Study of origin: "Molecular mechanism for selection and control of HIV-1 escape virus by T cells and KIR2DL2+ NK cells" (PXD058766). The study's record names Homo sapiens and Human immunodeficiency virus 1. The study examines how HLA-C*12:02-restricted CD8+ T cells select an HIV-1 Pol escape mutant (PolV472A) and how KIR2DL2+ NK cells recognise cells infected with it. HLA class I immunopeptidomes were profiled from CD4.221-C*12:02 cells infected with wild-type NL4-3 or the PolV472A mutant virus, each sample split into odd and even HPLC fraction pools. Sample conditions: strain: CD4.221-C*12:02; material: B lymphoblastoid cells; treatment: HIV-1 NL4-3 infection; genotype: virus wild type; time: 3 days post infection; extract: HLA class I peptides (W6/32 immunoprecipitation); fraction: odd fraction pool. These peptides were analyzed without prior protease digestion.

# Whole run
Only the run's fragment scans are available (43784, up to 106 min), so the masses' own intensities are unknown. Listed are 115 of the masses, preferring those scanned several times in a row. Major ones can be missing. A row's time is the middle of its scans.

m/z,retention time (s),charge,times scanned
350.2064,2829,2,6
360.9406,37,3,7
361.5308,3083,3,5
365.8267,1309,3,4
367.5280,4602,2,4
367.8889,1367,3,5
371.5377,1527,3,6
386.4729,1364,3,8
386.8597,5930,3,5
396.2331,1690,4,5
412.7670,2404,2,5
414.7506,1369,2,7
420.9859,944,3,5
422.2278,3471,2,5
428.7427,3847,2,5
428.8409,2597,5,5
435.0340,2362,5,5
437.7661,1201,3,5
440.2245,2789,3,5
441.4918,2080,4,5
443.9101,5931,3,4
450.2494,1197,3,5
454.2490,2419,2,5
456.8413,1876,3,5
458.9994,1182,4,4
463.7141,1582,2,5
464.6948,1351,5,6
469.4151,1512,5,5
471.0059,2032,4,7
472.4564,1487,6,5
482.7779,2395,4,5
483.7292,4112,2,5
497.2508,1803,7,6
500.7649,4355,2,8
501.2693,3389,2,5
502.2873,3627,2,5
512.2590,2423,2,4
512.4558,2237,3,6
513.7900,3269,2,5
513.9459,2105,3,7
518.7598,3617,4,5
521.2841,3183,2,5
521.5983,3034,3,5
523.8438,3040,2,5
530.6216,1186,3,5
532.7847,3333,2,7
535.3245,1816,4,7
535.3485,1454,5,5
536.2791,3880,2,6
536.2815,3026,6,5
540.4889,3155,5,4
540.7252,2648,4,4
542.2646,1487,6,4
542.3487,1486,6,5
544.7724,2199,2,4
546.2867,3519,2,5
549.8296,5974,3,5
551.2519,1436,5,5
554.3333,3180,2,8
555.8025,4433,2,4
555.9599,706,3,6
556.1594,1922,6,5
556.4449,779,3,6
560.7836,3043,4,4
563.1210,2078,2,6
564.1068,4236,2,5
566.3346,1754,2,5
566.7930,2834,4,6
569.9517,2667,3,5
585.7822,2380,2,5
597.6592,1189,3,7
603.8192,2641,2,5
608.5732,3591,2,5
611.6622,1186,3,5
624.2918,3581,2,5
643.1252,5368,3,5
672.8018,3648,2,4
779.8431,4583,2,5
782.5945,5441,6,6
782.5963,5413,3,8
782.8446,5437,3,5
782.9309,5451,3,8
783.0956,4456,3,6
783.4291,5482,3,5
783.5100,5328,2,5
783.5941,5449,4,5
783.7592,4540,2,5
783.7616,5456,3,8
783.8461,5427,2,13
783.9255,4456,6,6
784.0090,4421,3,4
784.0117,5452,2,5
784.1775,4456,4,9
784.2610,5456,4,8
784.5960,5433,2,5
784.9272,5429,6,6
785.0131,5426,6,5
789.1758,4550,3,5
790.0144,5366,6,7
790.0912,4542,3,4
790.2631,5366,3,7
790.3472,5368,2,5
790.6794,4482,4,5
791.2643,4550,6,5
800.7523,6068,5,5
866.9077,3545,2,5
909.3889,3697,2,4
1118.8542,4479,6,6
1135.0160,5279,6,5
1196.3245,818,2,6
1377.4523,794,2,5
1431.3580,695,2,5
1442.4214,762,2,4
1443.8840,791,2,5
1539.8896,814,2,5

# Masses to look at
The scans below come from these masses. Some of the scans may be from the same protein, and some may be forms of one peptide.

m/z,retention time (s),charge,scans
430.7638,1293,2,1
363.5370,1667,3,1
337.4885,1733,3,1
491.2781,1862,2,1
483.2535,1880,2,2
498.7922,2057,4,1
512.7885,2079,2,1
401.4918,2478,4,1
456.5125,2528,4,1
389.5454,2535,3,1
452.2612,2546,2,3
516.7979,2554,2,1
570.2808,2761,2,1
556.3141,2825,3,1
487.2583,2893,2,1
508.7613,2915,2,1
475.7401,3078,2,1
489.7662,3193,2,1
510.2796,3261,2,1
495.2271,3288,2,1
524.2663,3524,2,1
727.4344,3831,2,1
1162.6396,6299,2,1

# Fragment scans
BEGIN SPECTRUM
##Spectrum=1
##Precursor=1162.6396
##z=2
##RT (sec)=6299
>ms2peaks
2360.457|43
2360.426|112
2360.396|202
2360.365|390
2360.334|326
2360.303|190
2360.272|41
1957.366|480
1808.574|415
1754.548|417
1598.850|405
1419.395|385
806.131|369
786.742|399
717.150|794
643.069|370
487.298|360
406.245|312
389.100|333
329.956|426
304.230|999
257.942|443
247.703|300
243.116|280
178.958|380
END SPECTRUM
Assignments: -
Top hit: no confident match

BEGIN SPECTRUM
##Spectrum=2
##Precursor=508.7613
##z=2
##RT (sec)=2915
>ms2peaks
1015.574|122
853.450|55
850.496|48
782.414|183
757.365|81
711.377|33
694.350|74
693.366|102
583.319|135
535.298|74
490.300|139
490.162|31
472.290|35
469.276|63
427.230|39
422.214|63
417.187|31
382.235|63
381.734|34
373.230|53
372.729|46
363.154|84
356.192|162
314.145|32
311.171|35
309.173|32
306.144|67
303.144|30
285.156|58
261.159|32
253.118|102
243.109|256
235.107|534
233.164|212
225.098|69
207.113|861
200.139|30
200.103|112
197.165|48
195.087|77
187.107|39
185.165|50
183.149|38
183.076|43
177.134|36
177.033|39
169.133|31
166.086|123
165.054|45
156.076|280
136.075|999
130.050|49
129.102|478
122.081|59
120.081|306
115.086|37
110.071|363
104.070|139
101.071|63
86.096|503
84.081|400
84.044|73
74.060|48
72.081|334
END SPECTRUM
Assignments:
- Imm-Y, 136.075
- a2, 207.113
- b2, 235.107
- Imm-L/I, 86.096
- Imm-H, 110.071
- y1, 156.076
- y2, 243.109
- y7, 782.414
- y3, 356.192
- y5, 583.319
- int(AQ), 200.103
- y6-18, 693.366
- y6-17, 694.350
- Imm-Q-17, 84.044
- y2-18, 225.098
- b3, 306.144
- Imm-Q, 101.071
- y4, 469.276
- y8, 853.450
- y8(2+), 427.230
- y6, 711.377
- int(AQN), 314.145
Top hit: YAAQNLLSH (prob. 99%)
Protein: Cyclin-T1 (CCNT1, O60563)

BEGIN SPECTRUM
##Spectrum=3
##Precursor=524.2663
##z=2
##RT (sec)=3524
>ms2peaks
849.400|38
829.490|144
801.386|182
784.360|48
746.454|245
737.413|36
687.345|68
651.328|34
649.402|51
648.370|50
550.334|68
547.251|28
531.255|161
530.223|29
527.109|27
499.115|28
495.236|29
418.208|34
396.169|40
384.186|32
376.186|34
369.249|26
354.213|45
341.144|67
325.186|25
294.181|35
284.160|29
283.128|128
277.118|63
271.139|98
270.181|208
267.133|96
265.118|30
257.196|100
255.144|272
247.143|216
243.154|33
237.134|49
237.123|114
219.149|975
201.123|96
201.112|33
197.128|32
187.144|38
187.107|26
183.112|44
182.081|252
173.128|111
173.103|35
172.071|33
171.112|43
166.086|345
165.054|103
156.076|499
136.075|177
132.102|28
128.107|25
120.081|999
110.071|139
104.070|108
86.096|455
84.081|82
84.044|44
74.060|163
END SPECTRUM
Assignments:
- Imm-F, 120.081
- a2, 219.149
- y1, 156.076
- y2, 255.144
- b2, 247.143
- y7, 801.386
- y4, 531.255
- Imm-H, 110.071
- int(VNG), 271.139
- y6, 687.345
- int(FE), 277.118
- y2-18, 237.134
- y7-17, 784.360
- Imm-E-18, 84.044
- b4, 418.208
- int(VFE), 376.186
- int(NG), 172.071
- y3, 384.186
Top hit: FVNGVFEVH (prob. 99%)
Protein: Gamma-interferon-inducible protein 16 (IFI16, Q16666)

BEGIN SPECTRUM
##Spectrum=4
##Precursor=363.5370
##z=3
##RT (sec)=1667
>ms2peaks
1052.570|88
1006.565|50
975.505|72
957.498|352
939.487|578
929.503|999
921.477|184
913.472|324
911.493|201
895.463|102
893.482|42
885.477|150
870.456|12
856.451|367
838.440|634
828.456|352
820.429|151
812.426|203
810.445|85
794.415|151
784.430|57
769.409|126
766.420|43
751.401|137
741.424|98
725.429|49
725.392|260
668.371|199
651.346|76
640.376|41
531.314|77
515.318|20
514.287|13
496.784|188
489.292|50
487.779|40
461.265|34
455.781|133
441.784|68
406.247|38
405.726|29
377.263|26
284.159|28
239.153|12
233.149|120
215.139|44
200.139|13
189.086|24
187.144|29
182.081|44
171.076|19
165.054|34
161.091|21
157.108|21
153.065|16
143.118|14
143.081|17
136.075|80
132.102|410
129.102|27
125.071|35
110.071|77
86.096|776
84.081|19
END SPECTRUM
Assignments:
- a8, 929.503
- Imm-L/I, 86.096
- b7-18, 838.440
- b8-18, 939.487
- y1, 132.102
- b7, 856.451
- a7, 828.456
- b8, 957.498
- b5, 668.371
- y2, 233.149
- b4, 531.314
- Imm-H, 110.071
- b5-17, 651.346
- y2-18, 215.139
- a5, 640.376
- int(TS), 189.086
- int(TS-28), 161.091
- int(TS-18), 171.076
- b4-17, 514.287
Top hit: RAFRHTSTL (prob. 99%)
Protein: Cohesin subunit SA-2 (STAG2, Q8N3U4) (or a close relative)

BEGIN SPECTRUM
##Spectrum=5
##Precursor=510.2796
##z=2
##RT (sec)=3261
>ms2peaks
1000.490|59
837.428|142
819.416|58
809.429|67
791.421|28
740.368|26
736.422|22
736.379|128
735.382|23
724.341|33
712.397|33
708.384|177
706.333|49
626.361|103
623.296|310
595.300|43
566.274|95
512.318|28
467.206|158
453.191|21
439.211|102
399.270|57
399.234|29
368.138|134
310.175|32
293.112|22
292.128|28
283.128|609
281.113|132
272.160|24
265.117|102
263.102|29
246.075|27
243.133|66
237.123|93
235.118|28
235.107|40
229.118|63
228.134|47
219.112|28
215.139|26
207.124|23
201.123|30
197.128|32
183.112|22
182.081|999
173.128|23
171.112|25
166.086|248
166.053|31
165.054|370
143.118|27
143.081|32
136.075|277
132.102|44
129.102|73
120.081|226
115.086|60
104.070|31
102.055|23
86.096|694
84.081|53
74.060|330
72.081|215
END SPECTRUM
Assignments:
- Imm-L/I, 86.096
- y1, 166.086
- Imm-F, 120.081
- y2, 281.113
- b6, 626.361
- a2, 115.086
- Imm-K-17, 84.081
- b2, 143.081
- b4, 399.234
- y2-18, 263.102
- b5, 512.318
Top hit: AAKQINIDF (prob. 99%)
Protein: Regulator of G-protein signaling 1 (RGS1, Q08116)

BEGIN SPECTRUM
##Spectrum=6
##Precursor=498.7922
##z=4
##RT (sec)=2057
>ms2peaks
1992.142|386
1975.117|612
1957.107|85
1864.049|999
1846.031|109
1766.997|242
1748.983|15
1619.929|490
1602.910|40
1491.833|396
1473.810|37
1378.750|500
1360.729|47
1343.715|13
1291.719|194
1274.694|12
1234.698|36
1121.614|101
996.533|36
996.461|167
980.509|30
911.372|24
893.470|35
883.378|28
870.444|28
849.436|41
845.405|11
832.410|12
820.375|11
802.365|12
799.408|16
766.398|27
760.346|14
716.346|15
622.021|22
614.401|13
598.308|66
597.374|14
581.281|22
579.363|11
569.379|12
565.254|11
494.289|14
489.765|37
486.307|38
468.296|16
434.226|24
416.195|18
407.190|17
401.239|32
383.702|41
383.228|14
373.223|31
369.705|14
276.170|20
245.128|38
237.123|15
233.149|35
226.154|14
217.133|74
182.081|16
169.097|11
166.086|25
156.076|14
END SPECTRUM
Assignments:
- y16, 1864.049
- y12, 1378.750
- y14, 1619.929
- y13, 1491.833
- prec, 1992.142
- y15, 1766.997
- y11, 1291.719
- y16-18, 1846.031
- y9, 1121.614
- int(PF-28), 217.133
- y12-18, 1360.729
- y14-17, 1602.910
- int(PFKL), 486.307
- int(PF), 245.128
- y10, 1234.698
- b3, 373.223
- y16(3+), 622.021
- int(FK), 276.170
- y15-18, 1748.983
- b2, 226.154
- prec-18(4+), 494.289
- b5-17, 597.374
- b5, 614.401
- y11-17, 1274.694
Top hit: KPFKLSGLSFKRNRKEG (prob. 98%)
Protein: MARCKS-related protein (MARCKSL1, P49006)
Apparently also in the isolation window: KAFNHPATL, charge 2, m/z 499.77; its peaks: y2 233.149, y4 401.239, b5 598.308, b7 766.398, y7 799.408, y8 870.444

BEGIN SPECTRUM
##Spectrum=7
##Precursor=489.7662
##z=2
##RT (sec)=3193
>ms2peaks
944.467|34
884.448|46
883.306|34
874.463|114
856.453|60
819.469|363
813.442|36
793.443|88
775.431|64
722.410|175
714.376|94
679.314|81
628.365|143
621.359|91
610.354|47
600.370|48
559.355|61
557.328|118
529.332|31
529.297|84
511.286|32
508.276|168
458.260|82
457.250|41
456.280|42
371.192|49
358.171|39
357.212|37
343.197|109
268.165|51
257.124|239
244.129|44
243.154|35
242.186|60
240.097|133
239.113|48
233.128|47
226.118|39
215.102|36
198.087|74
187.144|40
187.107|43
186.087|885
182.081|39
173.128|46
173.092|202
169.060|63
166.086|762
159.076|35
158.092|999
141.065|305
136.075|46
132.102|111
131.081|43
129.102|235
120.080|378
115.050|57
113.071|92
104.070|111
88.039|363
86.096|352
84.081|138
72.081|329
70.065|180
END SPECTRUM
Assignments:
- a2, 158.092
- b2, 186.087
- y1, 166.086
- Imm-F, 120.080
- Imm-D, 88.039
- Imm-L/I, 86.096
- Imm-V, 72.081
- b3, 257.124
- int(AT), 173.092
- y6, 722.410
- y4, 508.276
- Imm-K-17, 84.081
- b3-17, 240.097
- int(KDV), 343.197
- b7, 714.376
- y5, 621.359
- y7, 793.443
- int(TIKD), 458.260
- y7-18, 775.431
- b2-17, 169.060
- int(IK), 242.186
- b3-18, 239.113
- int(KD), 244.129
- int(DV-28), 187.107
- int(IKDV), 456.280
- b4, 358.171
- int(IKD), 357.212
- b8, 813.442
- int(DV), 215.102
Top hit: NAATIKDVF (prob. 99%)
Protein: Inhibitor of Bruton tyrosine kinase (IBTK, Q9P2D0)

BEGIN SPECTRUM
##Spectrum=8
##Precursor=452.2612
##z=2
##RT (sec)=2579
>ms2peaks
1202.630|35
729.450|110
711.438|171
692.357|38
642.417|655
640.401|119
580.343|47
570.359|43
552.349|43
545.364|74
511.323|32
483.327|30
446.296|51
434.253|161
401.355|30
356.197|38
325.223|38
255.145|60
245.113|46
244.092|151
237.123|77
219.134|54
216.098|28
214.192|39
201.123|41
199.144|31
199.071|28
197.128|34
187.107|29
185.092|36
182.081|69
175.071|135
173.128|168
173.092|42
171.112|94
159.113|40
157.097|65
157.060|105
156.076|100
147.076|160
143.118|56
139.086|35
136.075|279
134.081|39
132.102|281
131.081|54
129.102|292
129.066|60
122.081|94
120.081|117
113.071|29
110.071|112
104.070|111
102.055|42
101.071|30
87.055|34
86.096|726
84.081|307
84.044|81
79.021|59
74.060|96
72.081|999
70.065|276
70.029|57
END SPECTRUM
Assignments:
- Imm-V, 72.081
- Imm-L/I, 86.096
- y6, 642.417
- Imm-K-17, 84.081
- y1, 132.102
- Imm-P, 70.065
- y7-18, 711.438
- a2, 147.076
- b3-18, 244.092
- b2, 175.071
- y7, 729.450
- b2-18, 157.060
- y5, 545.364
- int(SP-28), 157.097
- y4, 446.296
- int(SV-28), 159.113
- int(PVK), 325.223
- int(SP), 185.092
- int(PV), 197.128
- int(PVKSV), 511.323
- int(SV), 187.107
Top hit: SSSPVKSVL (prob. 95%)
Protein: Structure-specific endonuclease subunit EME1 (EME1, Q96AY2)

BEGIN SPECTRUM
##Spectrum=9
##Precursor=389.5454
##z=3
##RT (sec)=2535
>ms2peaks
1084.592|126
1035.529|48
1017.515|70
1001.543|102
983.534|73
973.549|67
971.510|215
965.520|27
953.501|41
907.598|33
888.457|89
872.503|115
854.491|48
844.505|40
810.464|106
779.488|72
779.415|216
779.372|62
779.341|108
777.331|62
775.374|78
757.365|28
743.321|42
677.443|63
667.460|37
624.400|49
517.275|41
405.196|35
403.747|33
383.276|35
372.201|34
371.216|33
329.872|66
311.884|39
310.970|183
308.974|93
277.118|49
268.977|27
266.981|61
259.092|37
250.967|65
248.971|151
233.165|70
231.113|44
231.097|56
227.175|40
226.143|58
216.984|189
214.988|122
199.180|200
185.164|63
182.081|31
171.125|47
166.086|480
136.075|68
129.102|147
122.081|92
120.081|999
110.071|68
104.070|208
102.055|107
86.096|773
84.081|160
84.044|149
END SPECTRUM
Assignments:
- Imm-F, 120.081
- Imm-L/I, 86.096
- y1, 166.086
- a2, 199.180
- Imm-K-17, 84.081
- Imm-E-18, 84.044
- b7, 872.503
- Imm-E, 102.055
- b8, 1001.543
- b8-18, 983.534
- a8, 973.549
- int(TE), 231.097
- b5-18, 624.400
- y2-18, 277.118
- y8-18, 1035.529
- b7-18, 854.491
- b2, 227.175
- a7, 844.505
- int(EE), 259.092
- b3, 383.276
Top hit: IIRKMTEEF (prob. 95%)
Protein: Cohesin subunit SA-2 (STAG2, Q8N3U4) (or a close relative)

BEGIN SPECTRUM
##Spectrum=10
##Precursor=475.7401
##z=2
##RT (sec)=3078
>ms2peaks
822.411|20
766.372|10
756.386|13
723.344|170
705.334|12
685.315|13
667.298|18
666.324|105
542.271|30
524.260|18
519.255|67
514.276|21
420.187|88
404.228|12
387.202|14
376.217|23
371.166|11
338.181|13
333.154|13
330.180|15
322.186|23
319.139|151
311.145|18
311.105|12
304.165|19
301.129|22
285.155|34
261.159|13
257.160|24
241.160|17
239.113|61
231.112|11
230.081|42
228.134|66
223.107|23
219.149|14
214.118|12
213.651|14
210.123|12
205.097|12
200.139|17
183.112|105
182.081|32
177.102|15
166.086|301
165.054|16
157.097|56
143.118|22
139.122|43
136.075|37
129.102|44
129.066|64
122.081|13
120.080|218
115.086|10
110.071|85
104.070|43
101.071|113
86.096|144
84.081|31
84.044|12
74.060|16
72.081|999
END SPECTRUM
Assignments:
- Imm-V, 72.081
- Imm-F, 120.080
- y6, 723.344
- y2, 319.139
- a2, 101.071
- y5, 666.324
- y3, 420.187
- Imm-H, 110.071
- y4, 519.255
- b3, 228.134
- b2, 129.066
- int(TH), 239.113
- int(VG), 157.097
- int(VG-28), 129.102
- Imm-Y, 136.075
- b4, 285.155
- y1, 182.081
- a4, 257.160
- y2-18, 301.129
- y7, 822.411
- int(VGF), 304.165
- a3, 200.139
- Imm-T, 74.060
- int(GF-28), 177.102
- int(VTH), 338.181
- b3-18, 210.123
- int(GF), 205.097
- y6-18, 705.334
Top hit: GAVGFVTHY (prob. 99%)
Protein: Pecanex-like protein 2 (PCNX2, A6NKB5)

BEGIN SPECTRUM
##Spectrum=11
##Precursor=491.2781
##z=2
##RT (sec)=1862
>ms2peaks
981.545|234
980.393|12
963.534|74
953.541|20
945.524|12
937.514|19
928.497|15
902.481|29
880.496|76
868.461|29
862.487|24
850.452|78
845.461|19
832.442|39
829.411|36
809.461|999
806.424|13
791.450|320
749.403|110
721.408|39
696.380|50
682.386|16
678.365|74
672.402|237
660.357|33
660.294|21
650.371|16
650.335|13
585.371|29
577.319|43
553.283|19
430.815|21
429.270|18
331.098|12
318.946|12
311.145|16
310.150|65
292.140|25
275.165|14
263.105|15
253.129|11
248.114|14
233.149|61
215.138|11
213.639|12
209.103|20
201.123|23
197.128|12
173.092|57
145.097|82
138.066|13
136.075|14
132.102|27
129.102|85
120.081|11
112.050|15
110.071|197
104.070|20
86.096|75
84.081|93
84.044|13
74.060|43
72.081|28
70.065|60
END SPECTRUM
Assignments:
- y7, 809.461
- y7-18, 791.450
- y6, 672.402
- prec, 981.545
- Imm-H, 110.071
- b7, 749.403
- a2, 145.097
- b8, 850.452
- y8, 880.496
- Imm-L/I, 86.096
- b3, 310.150
- y2, 233.149
- Imm-P, 70.065
- b2, 173.092
- a1, 74.060
- a7, 721.408
- b8-18, 832.442
- y5, 585.371
- Imm-V, 72.081
- y1, 132.102
- b3-18, 292.140
- y8-18, 862.487
- int(VT), 201.123
- int(AH), 209.103
- b5, 553.283
- y4, 429.270
- b6, 650.335
- int(PV), 197.128
- y2-18, 215.138
Top hit: TAHSRPVTL (prob. 99%)
Protein: E3 ubiquitin-protein ligase MIB2 (MIB2, Q96AX9)

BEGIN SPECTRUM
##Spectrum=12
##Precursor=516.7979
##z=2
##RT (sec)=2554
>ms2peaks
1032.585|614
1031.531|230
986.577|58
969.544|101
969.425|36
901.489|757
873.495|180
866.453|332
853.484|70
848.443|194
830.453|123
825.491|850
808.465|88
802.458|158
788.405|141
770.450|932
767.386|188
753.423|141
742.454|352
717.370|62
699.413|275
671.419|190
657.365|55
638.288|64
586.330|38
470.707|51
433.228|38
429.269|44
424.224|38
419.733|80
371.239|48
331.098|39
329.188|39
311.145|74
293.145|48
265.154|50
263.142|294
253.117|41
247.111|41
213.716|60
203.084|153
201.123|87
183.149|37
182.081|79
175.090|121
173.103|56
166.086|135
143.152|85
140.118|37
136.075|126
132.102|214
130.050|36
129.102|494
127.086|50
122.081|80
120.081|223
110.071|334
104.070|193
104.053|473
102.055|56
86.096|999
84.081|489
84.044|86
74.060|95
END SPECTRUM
Assignments:
- Imm-L/I, 86.096
- b7, 770.450
- b8, 901.489
- prec, 1032.585
- Imm-K-17, 84.081
- Imm-M, 104.053
- a7, 742.454
- y2, 263.142
- b6, 699.413
- y1, 132.102
- a6, 671.419
- a8, 873.495
- b7-17, 753.423
- Imm-T, 74.060
- Imm-E-18, 84.044
- Imm-E, 102.055
- b5, 586.330
Top hit: KTREAIAML (prob. 85%) or ISRTQALML (prob. 10%)
Protein: Cohesin subunit SA-2 (STAG2, Q8N3U4)

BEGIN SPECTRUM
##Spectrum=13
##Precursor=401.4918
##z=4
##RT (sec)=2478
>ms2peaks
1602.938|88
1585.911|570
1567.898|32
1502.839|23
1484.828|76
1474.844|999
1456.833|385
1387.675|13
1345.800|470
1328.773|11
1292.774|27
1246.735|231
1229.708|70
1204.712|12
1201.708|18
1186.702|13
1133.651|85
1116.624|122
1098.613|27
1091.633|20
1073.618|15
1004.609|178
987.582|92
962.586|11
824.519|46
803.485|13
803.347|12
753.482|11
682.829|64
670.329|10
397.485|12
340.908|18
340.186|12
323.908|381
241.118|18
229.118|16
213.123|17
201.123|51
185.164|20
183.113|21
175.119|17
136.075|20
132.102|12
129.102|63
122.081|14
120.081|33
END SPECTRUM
Assignments:
- y12, 1474.844
- y11, 1345.800
- y12-18, 1456.833
- y10, 1246.735
- y8, 1004.609
- y9-17, 1116.624
- y8-17, 987.582
- prec, 1602.938
- y9, 1133.651
- y10-17, 1229.708
- int(EV-28), 201.123
- y7-17, 824.519
- Imm-Y, 136.075
- b2-17, 241.118
- y1, 175.119
- int(EV), 229.118
- b3-17, 340.186
- y6-17, 753.482
- y11-17, 1328.773
Top hit: KEVIEYARLRGIR (prob. 99%)
Protein: Beta-hexosaminidase subunit alpha (HEXA, P06865)

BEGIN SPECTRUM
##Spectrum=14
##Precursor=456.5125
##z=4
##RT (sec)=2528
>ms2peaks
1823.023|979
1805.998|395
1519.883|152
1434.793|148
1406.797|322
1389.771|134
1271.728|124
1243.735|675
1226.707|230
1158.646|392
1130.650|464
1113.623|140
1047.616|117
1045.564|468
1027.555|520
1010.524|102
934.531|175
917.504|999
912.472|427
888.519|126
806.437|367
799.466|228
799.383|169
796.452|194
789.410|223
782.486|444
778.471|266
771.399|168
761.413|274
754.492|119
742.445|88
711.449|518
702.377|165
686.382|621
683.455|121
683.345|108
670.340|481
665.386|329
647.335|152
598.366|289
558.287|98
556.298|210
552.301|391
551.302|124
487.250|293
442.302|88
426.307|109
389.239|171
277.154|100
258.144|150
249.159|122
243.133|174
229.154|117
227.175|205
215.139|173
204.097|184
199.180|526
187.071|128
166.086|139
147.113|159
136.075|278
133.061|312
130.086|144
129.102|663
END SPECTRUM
Assignments:
- b8, 917.504
- prec, 1823.023
- a11, 1243.735
- y1-18, 129.102
- b9-18, 1027.555
- b9, 1045.564
- a10, 1130.650
- b10, 1158.646
- y4, 552.301
- y5, 665.386
- a12, 1406.797
- Imm-Y, 136.075
- a7, 761.413
- y6, 778.471
- b7, 789.410
- y3, 389.239
- b7-18, 771.399
- b6, 702.377
- y1, 147.113
- y2-18, 258.144
- b12, 1434.793
- y1-17, 130.086
- y7-18, 888.519
- b11, 1271.728
Top hit: RRGAFNSKQLLYLEK (prob. 99%)
Protein: Protein tyrosine phosphatase type IVA 1 (PTP4A1, Q93096) (or a close relative)

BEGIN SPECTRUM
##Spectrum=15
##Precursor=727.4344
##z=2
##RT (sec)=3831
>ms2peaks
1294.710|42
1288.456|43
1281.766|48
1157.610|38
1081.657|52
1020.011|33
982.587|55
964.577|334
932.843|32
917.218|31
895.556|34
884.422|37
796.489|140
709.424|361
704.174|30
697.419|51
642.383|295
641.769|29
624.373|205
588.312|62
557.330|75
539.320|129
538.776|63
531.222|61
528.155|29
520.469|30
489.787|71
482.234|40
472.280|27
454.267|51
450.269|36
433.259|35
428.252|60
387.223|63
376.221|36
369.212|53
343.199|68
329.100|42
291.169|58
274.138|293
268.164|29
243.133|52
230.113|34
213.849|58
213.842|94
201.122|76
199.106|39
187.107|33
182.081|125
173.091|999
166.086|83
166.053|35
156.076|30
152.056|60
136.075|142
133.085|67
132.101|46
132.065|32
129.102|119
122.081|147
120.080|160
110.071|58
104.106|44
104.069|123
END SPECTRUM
Assignments:
- y2, 173.091
- b9-18, 964.577
- y3, 274.138
- b7, 796.489
- int(SVVT), 387.223
- b9, 982.587
- b2, 243.133
- b10, 1081.657
- y5-18, 454.267
- b6, 697.419
- b12, 1281.766
- b8, 895.556
Top hit: LEKNVLVVSVVTPG (prob. 99%)
Protein: Beta-hexosaminidase subunit alpha (HEXA, P06865)

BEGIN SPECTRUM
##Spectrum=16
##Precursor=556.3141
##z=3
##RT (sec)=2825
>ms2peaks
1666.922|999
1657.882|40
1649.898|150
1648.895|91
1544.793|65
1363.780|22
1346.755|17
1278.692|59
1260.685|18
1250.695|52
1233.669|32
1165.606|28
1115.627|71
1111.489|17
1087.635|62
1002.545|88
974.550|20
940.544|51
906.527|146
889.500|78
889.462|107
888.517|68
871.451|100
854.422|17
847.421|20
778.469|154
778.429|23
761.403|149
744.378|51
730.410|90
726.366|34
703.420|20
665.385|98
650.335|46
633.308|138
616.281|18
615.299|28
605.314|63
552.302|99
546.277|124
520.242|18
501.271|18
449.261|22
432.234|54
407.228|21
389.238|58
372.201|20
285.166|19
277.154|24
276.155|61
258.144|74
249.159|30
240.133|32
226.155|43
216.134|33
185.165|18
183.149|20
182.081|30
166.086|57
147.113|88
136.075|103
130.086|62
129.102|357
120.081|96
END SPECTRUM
Relative to scan 14, the neutral mass is about 156.10 Da lighter. Recurring here: scan 14's y1, y3, y4, y5 and y6. Moved by the same mass: scan 14's b6 to 546.277 (b5 here), b7 to 633.308 (b6 here), b8 to 761.403 (b7 here), b9 to 889.462 (b8 here), b10 to 1002.545 (b9 here).
Assignments:
- prec, 1666.922
- y1-18, 129.102
- y6, 778.469
- b7, 761.403
- y7, 906.527
- b6, 633.308
- b5, 546.277
- b8, 889.462
- Imm-Y, 136.075
- b8-18, 871.451
- y4, 552.302
- y5, 665.385
- Imm-F, 120.081
- y1, 147.113
- b9, 1002.545
- y7-17, 889.500
- y2-18, 258.144
- b10, 1115.627
- y7-18, 888.517
- a6, 605.314
- a10, 1087.635
- y1-17, 130.086
- y2, 276.155
- b11, 1278.692
- y3, 389.238
- b4, 432.234
- a11, 1250.695
- b7-17, 744.378
- int(SK), 216.134
- int(LY-28), 249.159
- b6-18, 615.299
- int(LY), 277.154
- b7-18(2+), 372.201
- a9, 974.550
- b3, 285.166
- b6-17, 616.281
- b11-18, 1260.685
Top hit: RGAFNSKQLLYLEK (prob. 99%)
Protein: Protein tyrosine phosphatase type IVA 1 (PTP4A1, Q93096) (or a close relative)

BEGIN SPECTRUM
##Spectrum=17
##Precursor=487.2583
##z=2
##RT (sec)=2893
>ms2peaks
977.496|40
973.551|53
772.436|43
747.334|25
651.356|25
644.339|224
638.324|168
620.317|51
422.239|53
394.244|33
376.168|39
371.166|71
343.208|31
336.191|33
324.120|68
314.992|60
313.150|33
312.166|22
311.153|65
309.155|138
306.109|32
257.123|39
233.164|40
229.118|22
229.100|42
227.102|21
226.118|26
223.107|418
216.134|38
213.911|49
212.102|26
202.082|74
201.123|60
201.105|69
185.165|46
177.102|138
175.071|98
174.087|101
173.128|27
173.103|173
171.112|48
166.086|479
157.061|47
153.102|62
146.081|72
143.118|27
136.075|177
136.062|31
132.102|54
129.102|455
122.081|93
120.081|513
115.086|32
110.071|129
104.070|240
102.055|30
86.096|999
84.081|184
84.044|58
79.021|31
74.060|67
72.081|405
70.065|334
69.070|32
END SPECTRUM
Assignments:
- Imm-L/I, 86.096
- Imm-F, 120.081
- y1, 166.086
- y2, 223.107
- Imm-P, 70.065
- y6, 644.339
- Imm-K-17, 84.081
- b6, 638.324
- int(PPN), 309.155
- a2, 174.087
- b2, 202.082
- b6-17(2+), 311.153
- int(PPNI), 422.239
- b6-18, 620.317
- int(IG), 171.112
- y7, 772.436
- int(SK), 216.134
- b3-17, 313.150
- y3, 336.191
- int(IG-28), 143.118
- int(PN), 212.102
- b3-18, 312.166
Top hit: NSKPPNIGF (prob. 99%)
Protein: Developmentally-regulated GTP-binding protein 1 (DRG1, Q9Y295)

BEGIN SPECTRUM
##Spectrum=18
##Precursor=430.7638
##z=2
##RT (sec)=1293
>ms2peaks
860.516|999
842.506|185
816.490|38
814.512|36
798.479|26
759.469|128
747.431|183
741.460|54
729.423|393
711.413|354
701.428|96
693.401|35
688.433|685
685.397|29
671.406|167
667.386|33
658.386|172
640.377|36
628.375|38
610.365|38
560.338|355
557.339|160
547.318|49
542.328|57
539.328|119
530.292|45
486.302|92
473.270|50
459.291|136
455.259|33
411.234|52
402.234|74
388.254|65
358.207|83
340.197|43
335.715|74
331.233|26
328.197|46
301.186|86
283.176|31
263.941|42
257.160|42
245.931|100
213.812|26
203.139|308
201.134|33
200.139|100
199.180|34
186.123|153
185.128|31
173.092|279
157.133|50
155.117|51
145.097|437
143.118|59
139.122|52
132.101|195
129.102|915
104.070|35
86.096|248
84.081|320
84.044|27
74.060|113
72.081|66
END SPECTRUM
Assignments:
- prec, 860.516
- y7, 688.433
- a2, 145.097
- b8, 729.423
- y6, 560.338
- b8-18, 711.413
- Imm-K-17, 84.081
- y2, 203.139
- b2, 173.092
- Imm-L/I, 86.096
- y1, 132.101
- b7, 658.386
- y7-17, 671.406
- int(GK), 186.123
- y5, 459.291
- y8, 759.469
- a1, 74.060
- int(AK), 200.139
- a8, 701.428
- b3, 301.186
- int(KTAG), 358.207
- y7-18(2+), 335.715
- b4, 402.234
- y4, 388.254
- y6-18, 542.328
- y8-18, 741.460
- b5, 473.270
- int(AGKA), 328.197
- b6, 530.292
- int(AGK), 257.160
- b7-18, 640.377
- b5-18, 455.259
- y2-18, 185.128
- b3-18, 283.176
- y3, 331.233
Top hit: TAKTAGKAL (prob. 99%)
Protein: Structure-specific endonuclease subunit EME1 (EME1, Q96AY2)

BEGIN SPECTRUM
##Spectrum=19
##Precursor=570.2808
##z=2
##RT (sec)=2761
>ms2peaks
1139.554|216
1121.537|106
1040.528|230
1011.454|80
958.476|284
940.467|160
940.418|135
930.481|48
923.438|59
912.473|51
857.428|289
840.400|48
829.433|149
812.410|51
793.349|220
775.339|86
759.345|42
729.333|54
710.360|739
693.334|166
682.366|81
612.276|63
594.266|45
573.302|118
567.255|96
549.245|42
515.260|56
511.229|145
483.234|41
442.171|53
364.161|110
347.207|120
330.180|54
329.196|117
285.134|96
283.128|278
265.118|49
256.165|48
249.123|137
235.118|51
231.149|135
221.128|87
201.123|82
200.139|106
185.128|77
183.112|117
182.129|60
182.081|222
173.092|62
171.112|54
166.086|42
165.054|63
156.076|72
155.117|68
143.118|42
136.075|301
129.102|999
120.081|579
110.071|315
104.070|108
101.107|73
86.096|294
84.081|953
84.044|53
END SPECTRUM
Assignments:
- Imm-K-17, 84.081
- b6, 710.360
- Imm-F, 120.081
- Imm-H, 110.071
- Imm-Y, 136.075
- b7, 857.428
- b8, 958.476
- y2, 283.128
- y1, 182.081
- y6, 793.349
- prec, 1139.554
- b6-17, 693.334
- b8-18, 940.467
- a7, 829.433
- int(FPEH), 511.229
- int(FT), 249.123
- y7, 940.418
- b3, 347.207
- b5, 573.302
- b2-17, 183.112
- b3-18, 329.196
- int(PEH), 364.161
- b2, 200.139
- y4, 567.255
- int(HF), 285.134
- int(FT-28), 221.128
- y6-18, 775.339
- a6, 682.366
- y8, 1011.454
- a1, 101.107
- int(PEHFT), 612.276
- b2-18, 182.129
- b3-17, 330.180
- Imm-E-18, 84.044
- y2-18, 265.118
- a8, 930.481
- b7-17, 840.400
- y4-18, 549.245
Top hit: KAFPEHFTY (prob. 99%)
Protein: Glycogen [starch] synthase, muscle (GYS1, P13807)

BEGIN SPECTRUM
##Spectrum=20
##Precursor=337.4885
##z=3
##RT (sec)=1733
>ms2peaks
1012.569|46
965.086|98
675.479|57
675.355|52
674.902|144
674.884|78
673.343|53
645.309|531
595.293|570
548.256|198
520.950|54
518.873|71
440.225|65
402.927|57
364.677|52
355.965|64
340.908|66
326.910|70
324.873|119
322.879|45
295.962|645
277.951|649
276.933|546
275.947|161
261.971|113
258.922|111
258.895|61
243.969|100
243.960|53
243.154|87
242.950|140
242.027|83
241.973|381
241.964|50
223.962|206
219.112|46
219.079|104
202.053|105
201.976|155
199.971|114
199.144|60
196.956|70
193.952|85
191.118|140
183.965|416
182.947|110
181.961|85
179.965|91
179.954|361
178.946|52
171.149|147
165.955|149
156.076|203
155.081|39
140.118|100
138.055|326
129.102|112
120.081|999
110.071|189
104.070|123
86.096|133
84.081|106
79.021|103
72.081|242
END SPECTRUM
Assignments:
- Imm-F, 120.081
- y6, 645.309
- y1, 156.076
- y5, 548.256
- Imm-H, 110.071
- a2, 191.118
- b2, 219.112
Top hit: FAM(ox)PPGHTH (prob. 60%)
Protein: Protein patched homolog 1 (PTCH1, Q13635), if the peptide is right

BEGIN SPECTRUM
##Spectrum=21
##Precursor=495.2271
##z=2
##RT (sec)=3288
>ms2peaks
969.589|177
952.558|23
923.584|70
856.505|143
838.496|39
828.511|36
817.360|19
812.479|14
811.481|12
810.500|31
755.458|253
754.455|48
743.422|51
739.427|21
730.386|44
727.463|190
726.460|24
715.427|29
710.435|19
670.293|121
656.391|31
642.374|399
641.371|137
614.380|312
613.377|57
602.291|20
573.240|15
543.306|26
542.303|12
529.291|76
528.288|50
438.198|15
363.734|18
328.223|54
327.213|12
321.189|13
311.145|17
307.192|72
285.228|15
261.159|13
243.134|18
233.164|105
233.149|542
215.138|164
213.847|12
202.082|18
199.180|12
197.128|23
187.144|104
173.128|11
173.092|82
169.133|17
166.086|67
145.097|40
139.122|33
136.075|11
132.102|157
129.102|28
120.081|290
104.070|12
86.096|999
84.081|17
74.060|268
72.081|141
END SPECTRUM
Assignments:
- Imm-F, 120.081
- a1, 74.060
- y6, 670.293
- b2, 173.092
- a2, 145.097
- y7, 817.360
- y5, 573.240
Top hit: TAFPGWSSH (prob. 55%)
Protein: Rotatin (RTTN, Q86VV8), if the peptide is right

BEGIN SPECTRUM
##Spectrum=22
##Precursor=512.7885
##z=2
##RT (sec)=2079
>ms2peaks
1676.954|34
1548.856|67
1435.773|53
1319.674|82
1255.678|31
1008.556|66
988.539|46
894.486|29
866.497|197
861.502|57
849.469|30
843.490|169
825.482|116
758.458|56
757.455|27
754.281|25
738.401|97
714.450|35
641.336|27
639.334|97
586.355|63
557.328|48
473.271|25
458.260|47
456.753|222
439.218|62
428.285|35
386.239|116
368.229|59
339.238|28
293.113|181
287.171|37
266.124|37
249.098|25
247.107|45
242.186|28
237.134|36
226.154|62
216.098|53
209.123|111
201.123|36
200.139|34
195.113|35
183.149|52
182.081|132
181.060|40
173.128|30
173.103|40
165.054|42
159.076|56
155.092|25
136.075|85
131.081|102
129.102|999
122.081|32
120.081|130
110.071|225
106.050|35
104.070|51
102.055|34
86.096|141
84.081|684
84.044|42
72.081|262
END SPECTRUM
Assignments:
- Imm-K-17, 84.081
- Imm-V, 72.081
- y7, 866.497
- y2-18, 293.113
- b8, 843.490
- Imm-L/I, 86.096
- y1, 182.081
- b8-18, 825.482
- b4, 386.239
- a2, 131.081
- y6, 738.401
- y5, 639.334
- Imm-Y, 136.075
- b6, 586.355
- y3, 439.218
- b4-18, 368.229
- b2, 159.076
- int(SLKE), 458.260
- Imm-E-18, 84.044
- b3, 287.171
- int(KVSL), 428.285
- b7, 714.450
- Imm-E, 102.055
- y7-17, 849.469
- b5, 473.271
Top hit: SAKVSLKEY (prob. 99%)
Protein: Cyclin-T1 (CCNT1, O60563)

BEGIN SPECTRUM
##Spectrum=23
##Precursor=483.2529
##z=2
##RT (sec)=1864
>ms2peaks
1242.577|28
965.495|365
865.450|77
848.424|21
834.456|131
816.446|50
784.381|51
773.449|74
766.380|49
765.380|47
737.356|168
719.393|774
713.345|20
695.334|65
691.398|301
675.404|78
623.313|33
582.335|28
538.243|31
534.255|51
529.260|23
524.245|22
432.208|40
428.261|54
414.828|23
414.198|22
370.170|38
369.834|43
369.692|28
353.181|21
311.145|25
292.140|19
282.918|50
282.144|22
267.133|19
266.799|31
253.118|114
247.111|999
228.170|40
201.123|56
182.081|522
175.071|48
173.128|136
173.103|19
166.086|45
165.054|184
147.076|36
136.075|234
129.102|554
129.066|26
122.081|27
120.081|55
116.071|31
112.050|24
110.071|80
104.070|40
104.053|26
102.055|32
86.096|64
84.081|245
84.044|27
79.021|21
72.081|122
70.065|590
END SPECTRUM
Assignments:
- y2, 247.111
- b7, 719.393
- Imm-P, 70.065
- prec, 965.495
- a7, 691.398
- a2, 173.128
- Imm-H, 110.071
- Imm-L/I, 86.096
- b2, 201.123
- b4, 428.261
- b8, 816.446
- y7, 765.380
- y5, 538.243
- b6, 582.335
- Imm-M, 104.053
- int(PGH), 292.140
Top hit: SLARPGHPM (prob. 98%)
Protein: Nardilysin (NRDC, O43847)
Apparently also in the isolation window: SSKEPPSAY, charge 2, m/z 483.23; its peaks: b2 175.071, y1 182.081, y2 253.118, b4 432.208, b5 529.260, y5 534.255, b7 713.345, b8 784.381

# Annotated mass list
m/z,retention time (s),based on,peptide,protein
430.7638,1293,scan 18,TAKTAGKAL,EME1
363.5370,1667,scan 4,RAFRHTSTL,STAG2 (or a close relative)
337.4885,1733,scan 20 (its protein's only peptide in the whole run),FAM(ox)PPGHTH (uncertain),"PTCH1, if the peptide is right (rests on one peptide)"
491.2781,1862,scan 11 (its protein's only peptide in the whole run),TAHSRPVTL,MIB2 (rests on one peptide)
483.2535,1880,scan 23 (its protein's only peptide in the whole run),SLARPGHPM,NRDC (rests on one peptide)
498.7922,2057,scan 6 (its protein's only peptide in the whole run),KPFKLSGLSFKRNRKEG,MARCKSL1 (rests on one peptide)
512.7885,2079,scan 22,SAKVSLKEY,CCNT1
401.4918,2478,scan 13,KEVIEYARLRGIR,HEXA
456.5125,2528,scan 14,RRGAFNSKQLLYLEK,PTP4A1 (or a close relative)
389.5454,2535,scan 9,IIRKMTEEF,STAG2 (or a close relative)
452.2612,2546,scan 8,SSSPVKSVL,EME1
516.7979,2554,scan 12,KTREAIAML,STAG2
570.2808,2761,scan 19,KAFPEHFTY,GYS1
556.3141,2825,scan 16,RGAFNSKQLLYLEK,PTP4A1 (or a close relative)
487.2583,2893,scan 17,NSKPPNIGF,DRG1
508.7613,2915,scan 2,YAAQNLLSH,CCNT1
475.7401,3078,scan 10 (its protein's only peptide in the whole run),GAVGFVTHY,PCNX2 (rests on one peptide)
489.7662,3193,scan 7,NAATIKDVF,IBTK
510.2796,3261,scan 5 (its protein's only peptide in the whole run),AAKQINIDF,RGS1 (rests on one peptide)
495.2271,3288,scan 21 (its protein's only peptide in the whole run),TAFPGWSSH (uncertain),"RTTN, if the peptide is right (rests on one peptide)"
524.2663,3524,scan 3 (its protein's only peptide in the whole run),FVNGVFEVH,IFI16 (rests on one peptide)
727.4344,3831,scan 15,LEKNVLVVSVVTPG,HEXA
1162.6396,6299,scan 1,no label,-

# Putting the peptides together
- Scans 2 and 22: 2 peptides of Cyclin-T1 (CCNT1, O60563). These scans cover residues 384-392 and 420-428 of its 726 residues.
- Scans 4, 9 and 12: 3 peptides of Cohesin subunit SA-2 (STAG2, Q8N3U4). These scans cover residues 144-152, 213-221 and 965-973 of its 1231 residues. 2 of the peptides could also come from a close relative.
- Scans 8 and 18: 2 peptides of Structure-specific endonuclease subunit EME1 (EME1, Q96AY2). These scans cover residues 115-123 and 351-359 of its 570 residues.
- Scans 13 and 15: 2 peptides of Beta-hexosaminidase subunit alpha (HEXA, P06865). These scans cover residues 90-103 and 240-252 of its 529 residues.
- Scans 14 and 16: 2 peptides of Protein tyrosine phosphatase type IVA 1 (PTP4A1, Q93096). These scans cover residues 137-151 of its 173 residues. Each could also come from a close relative.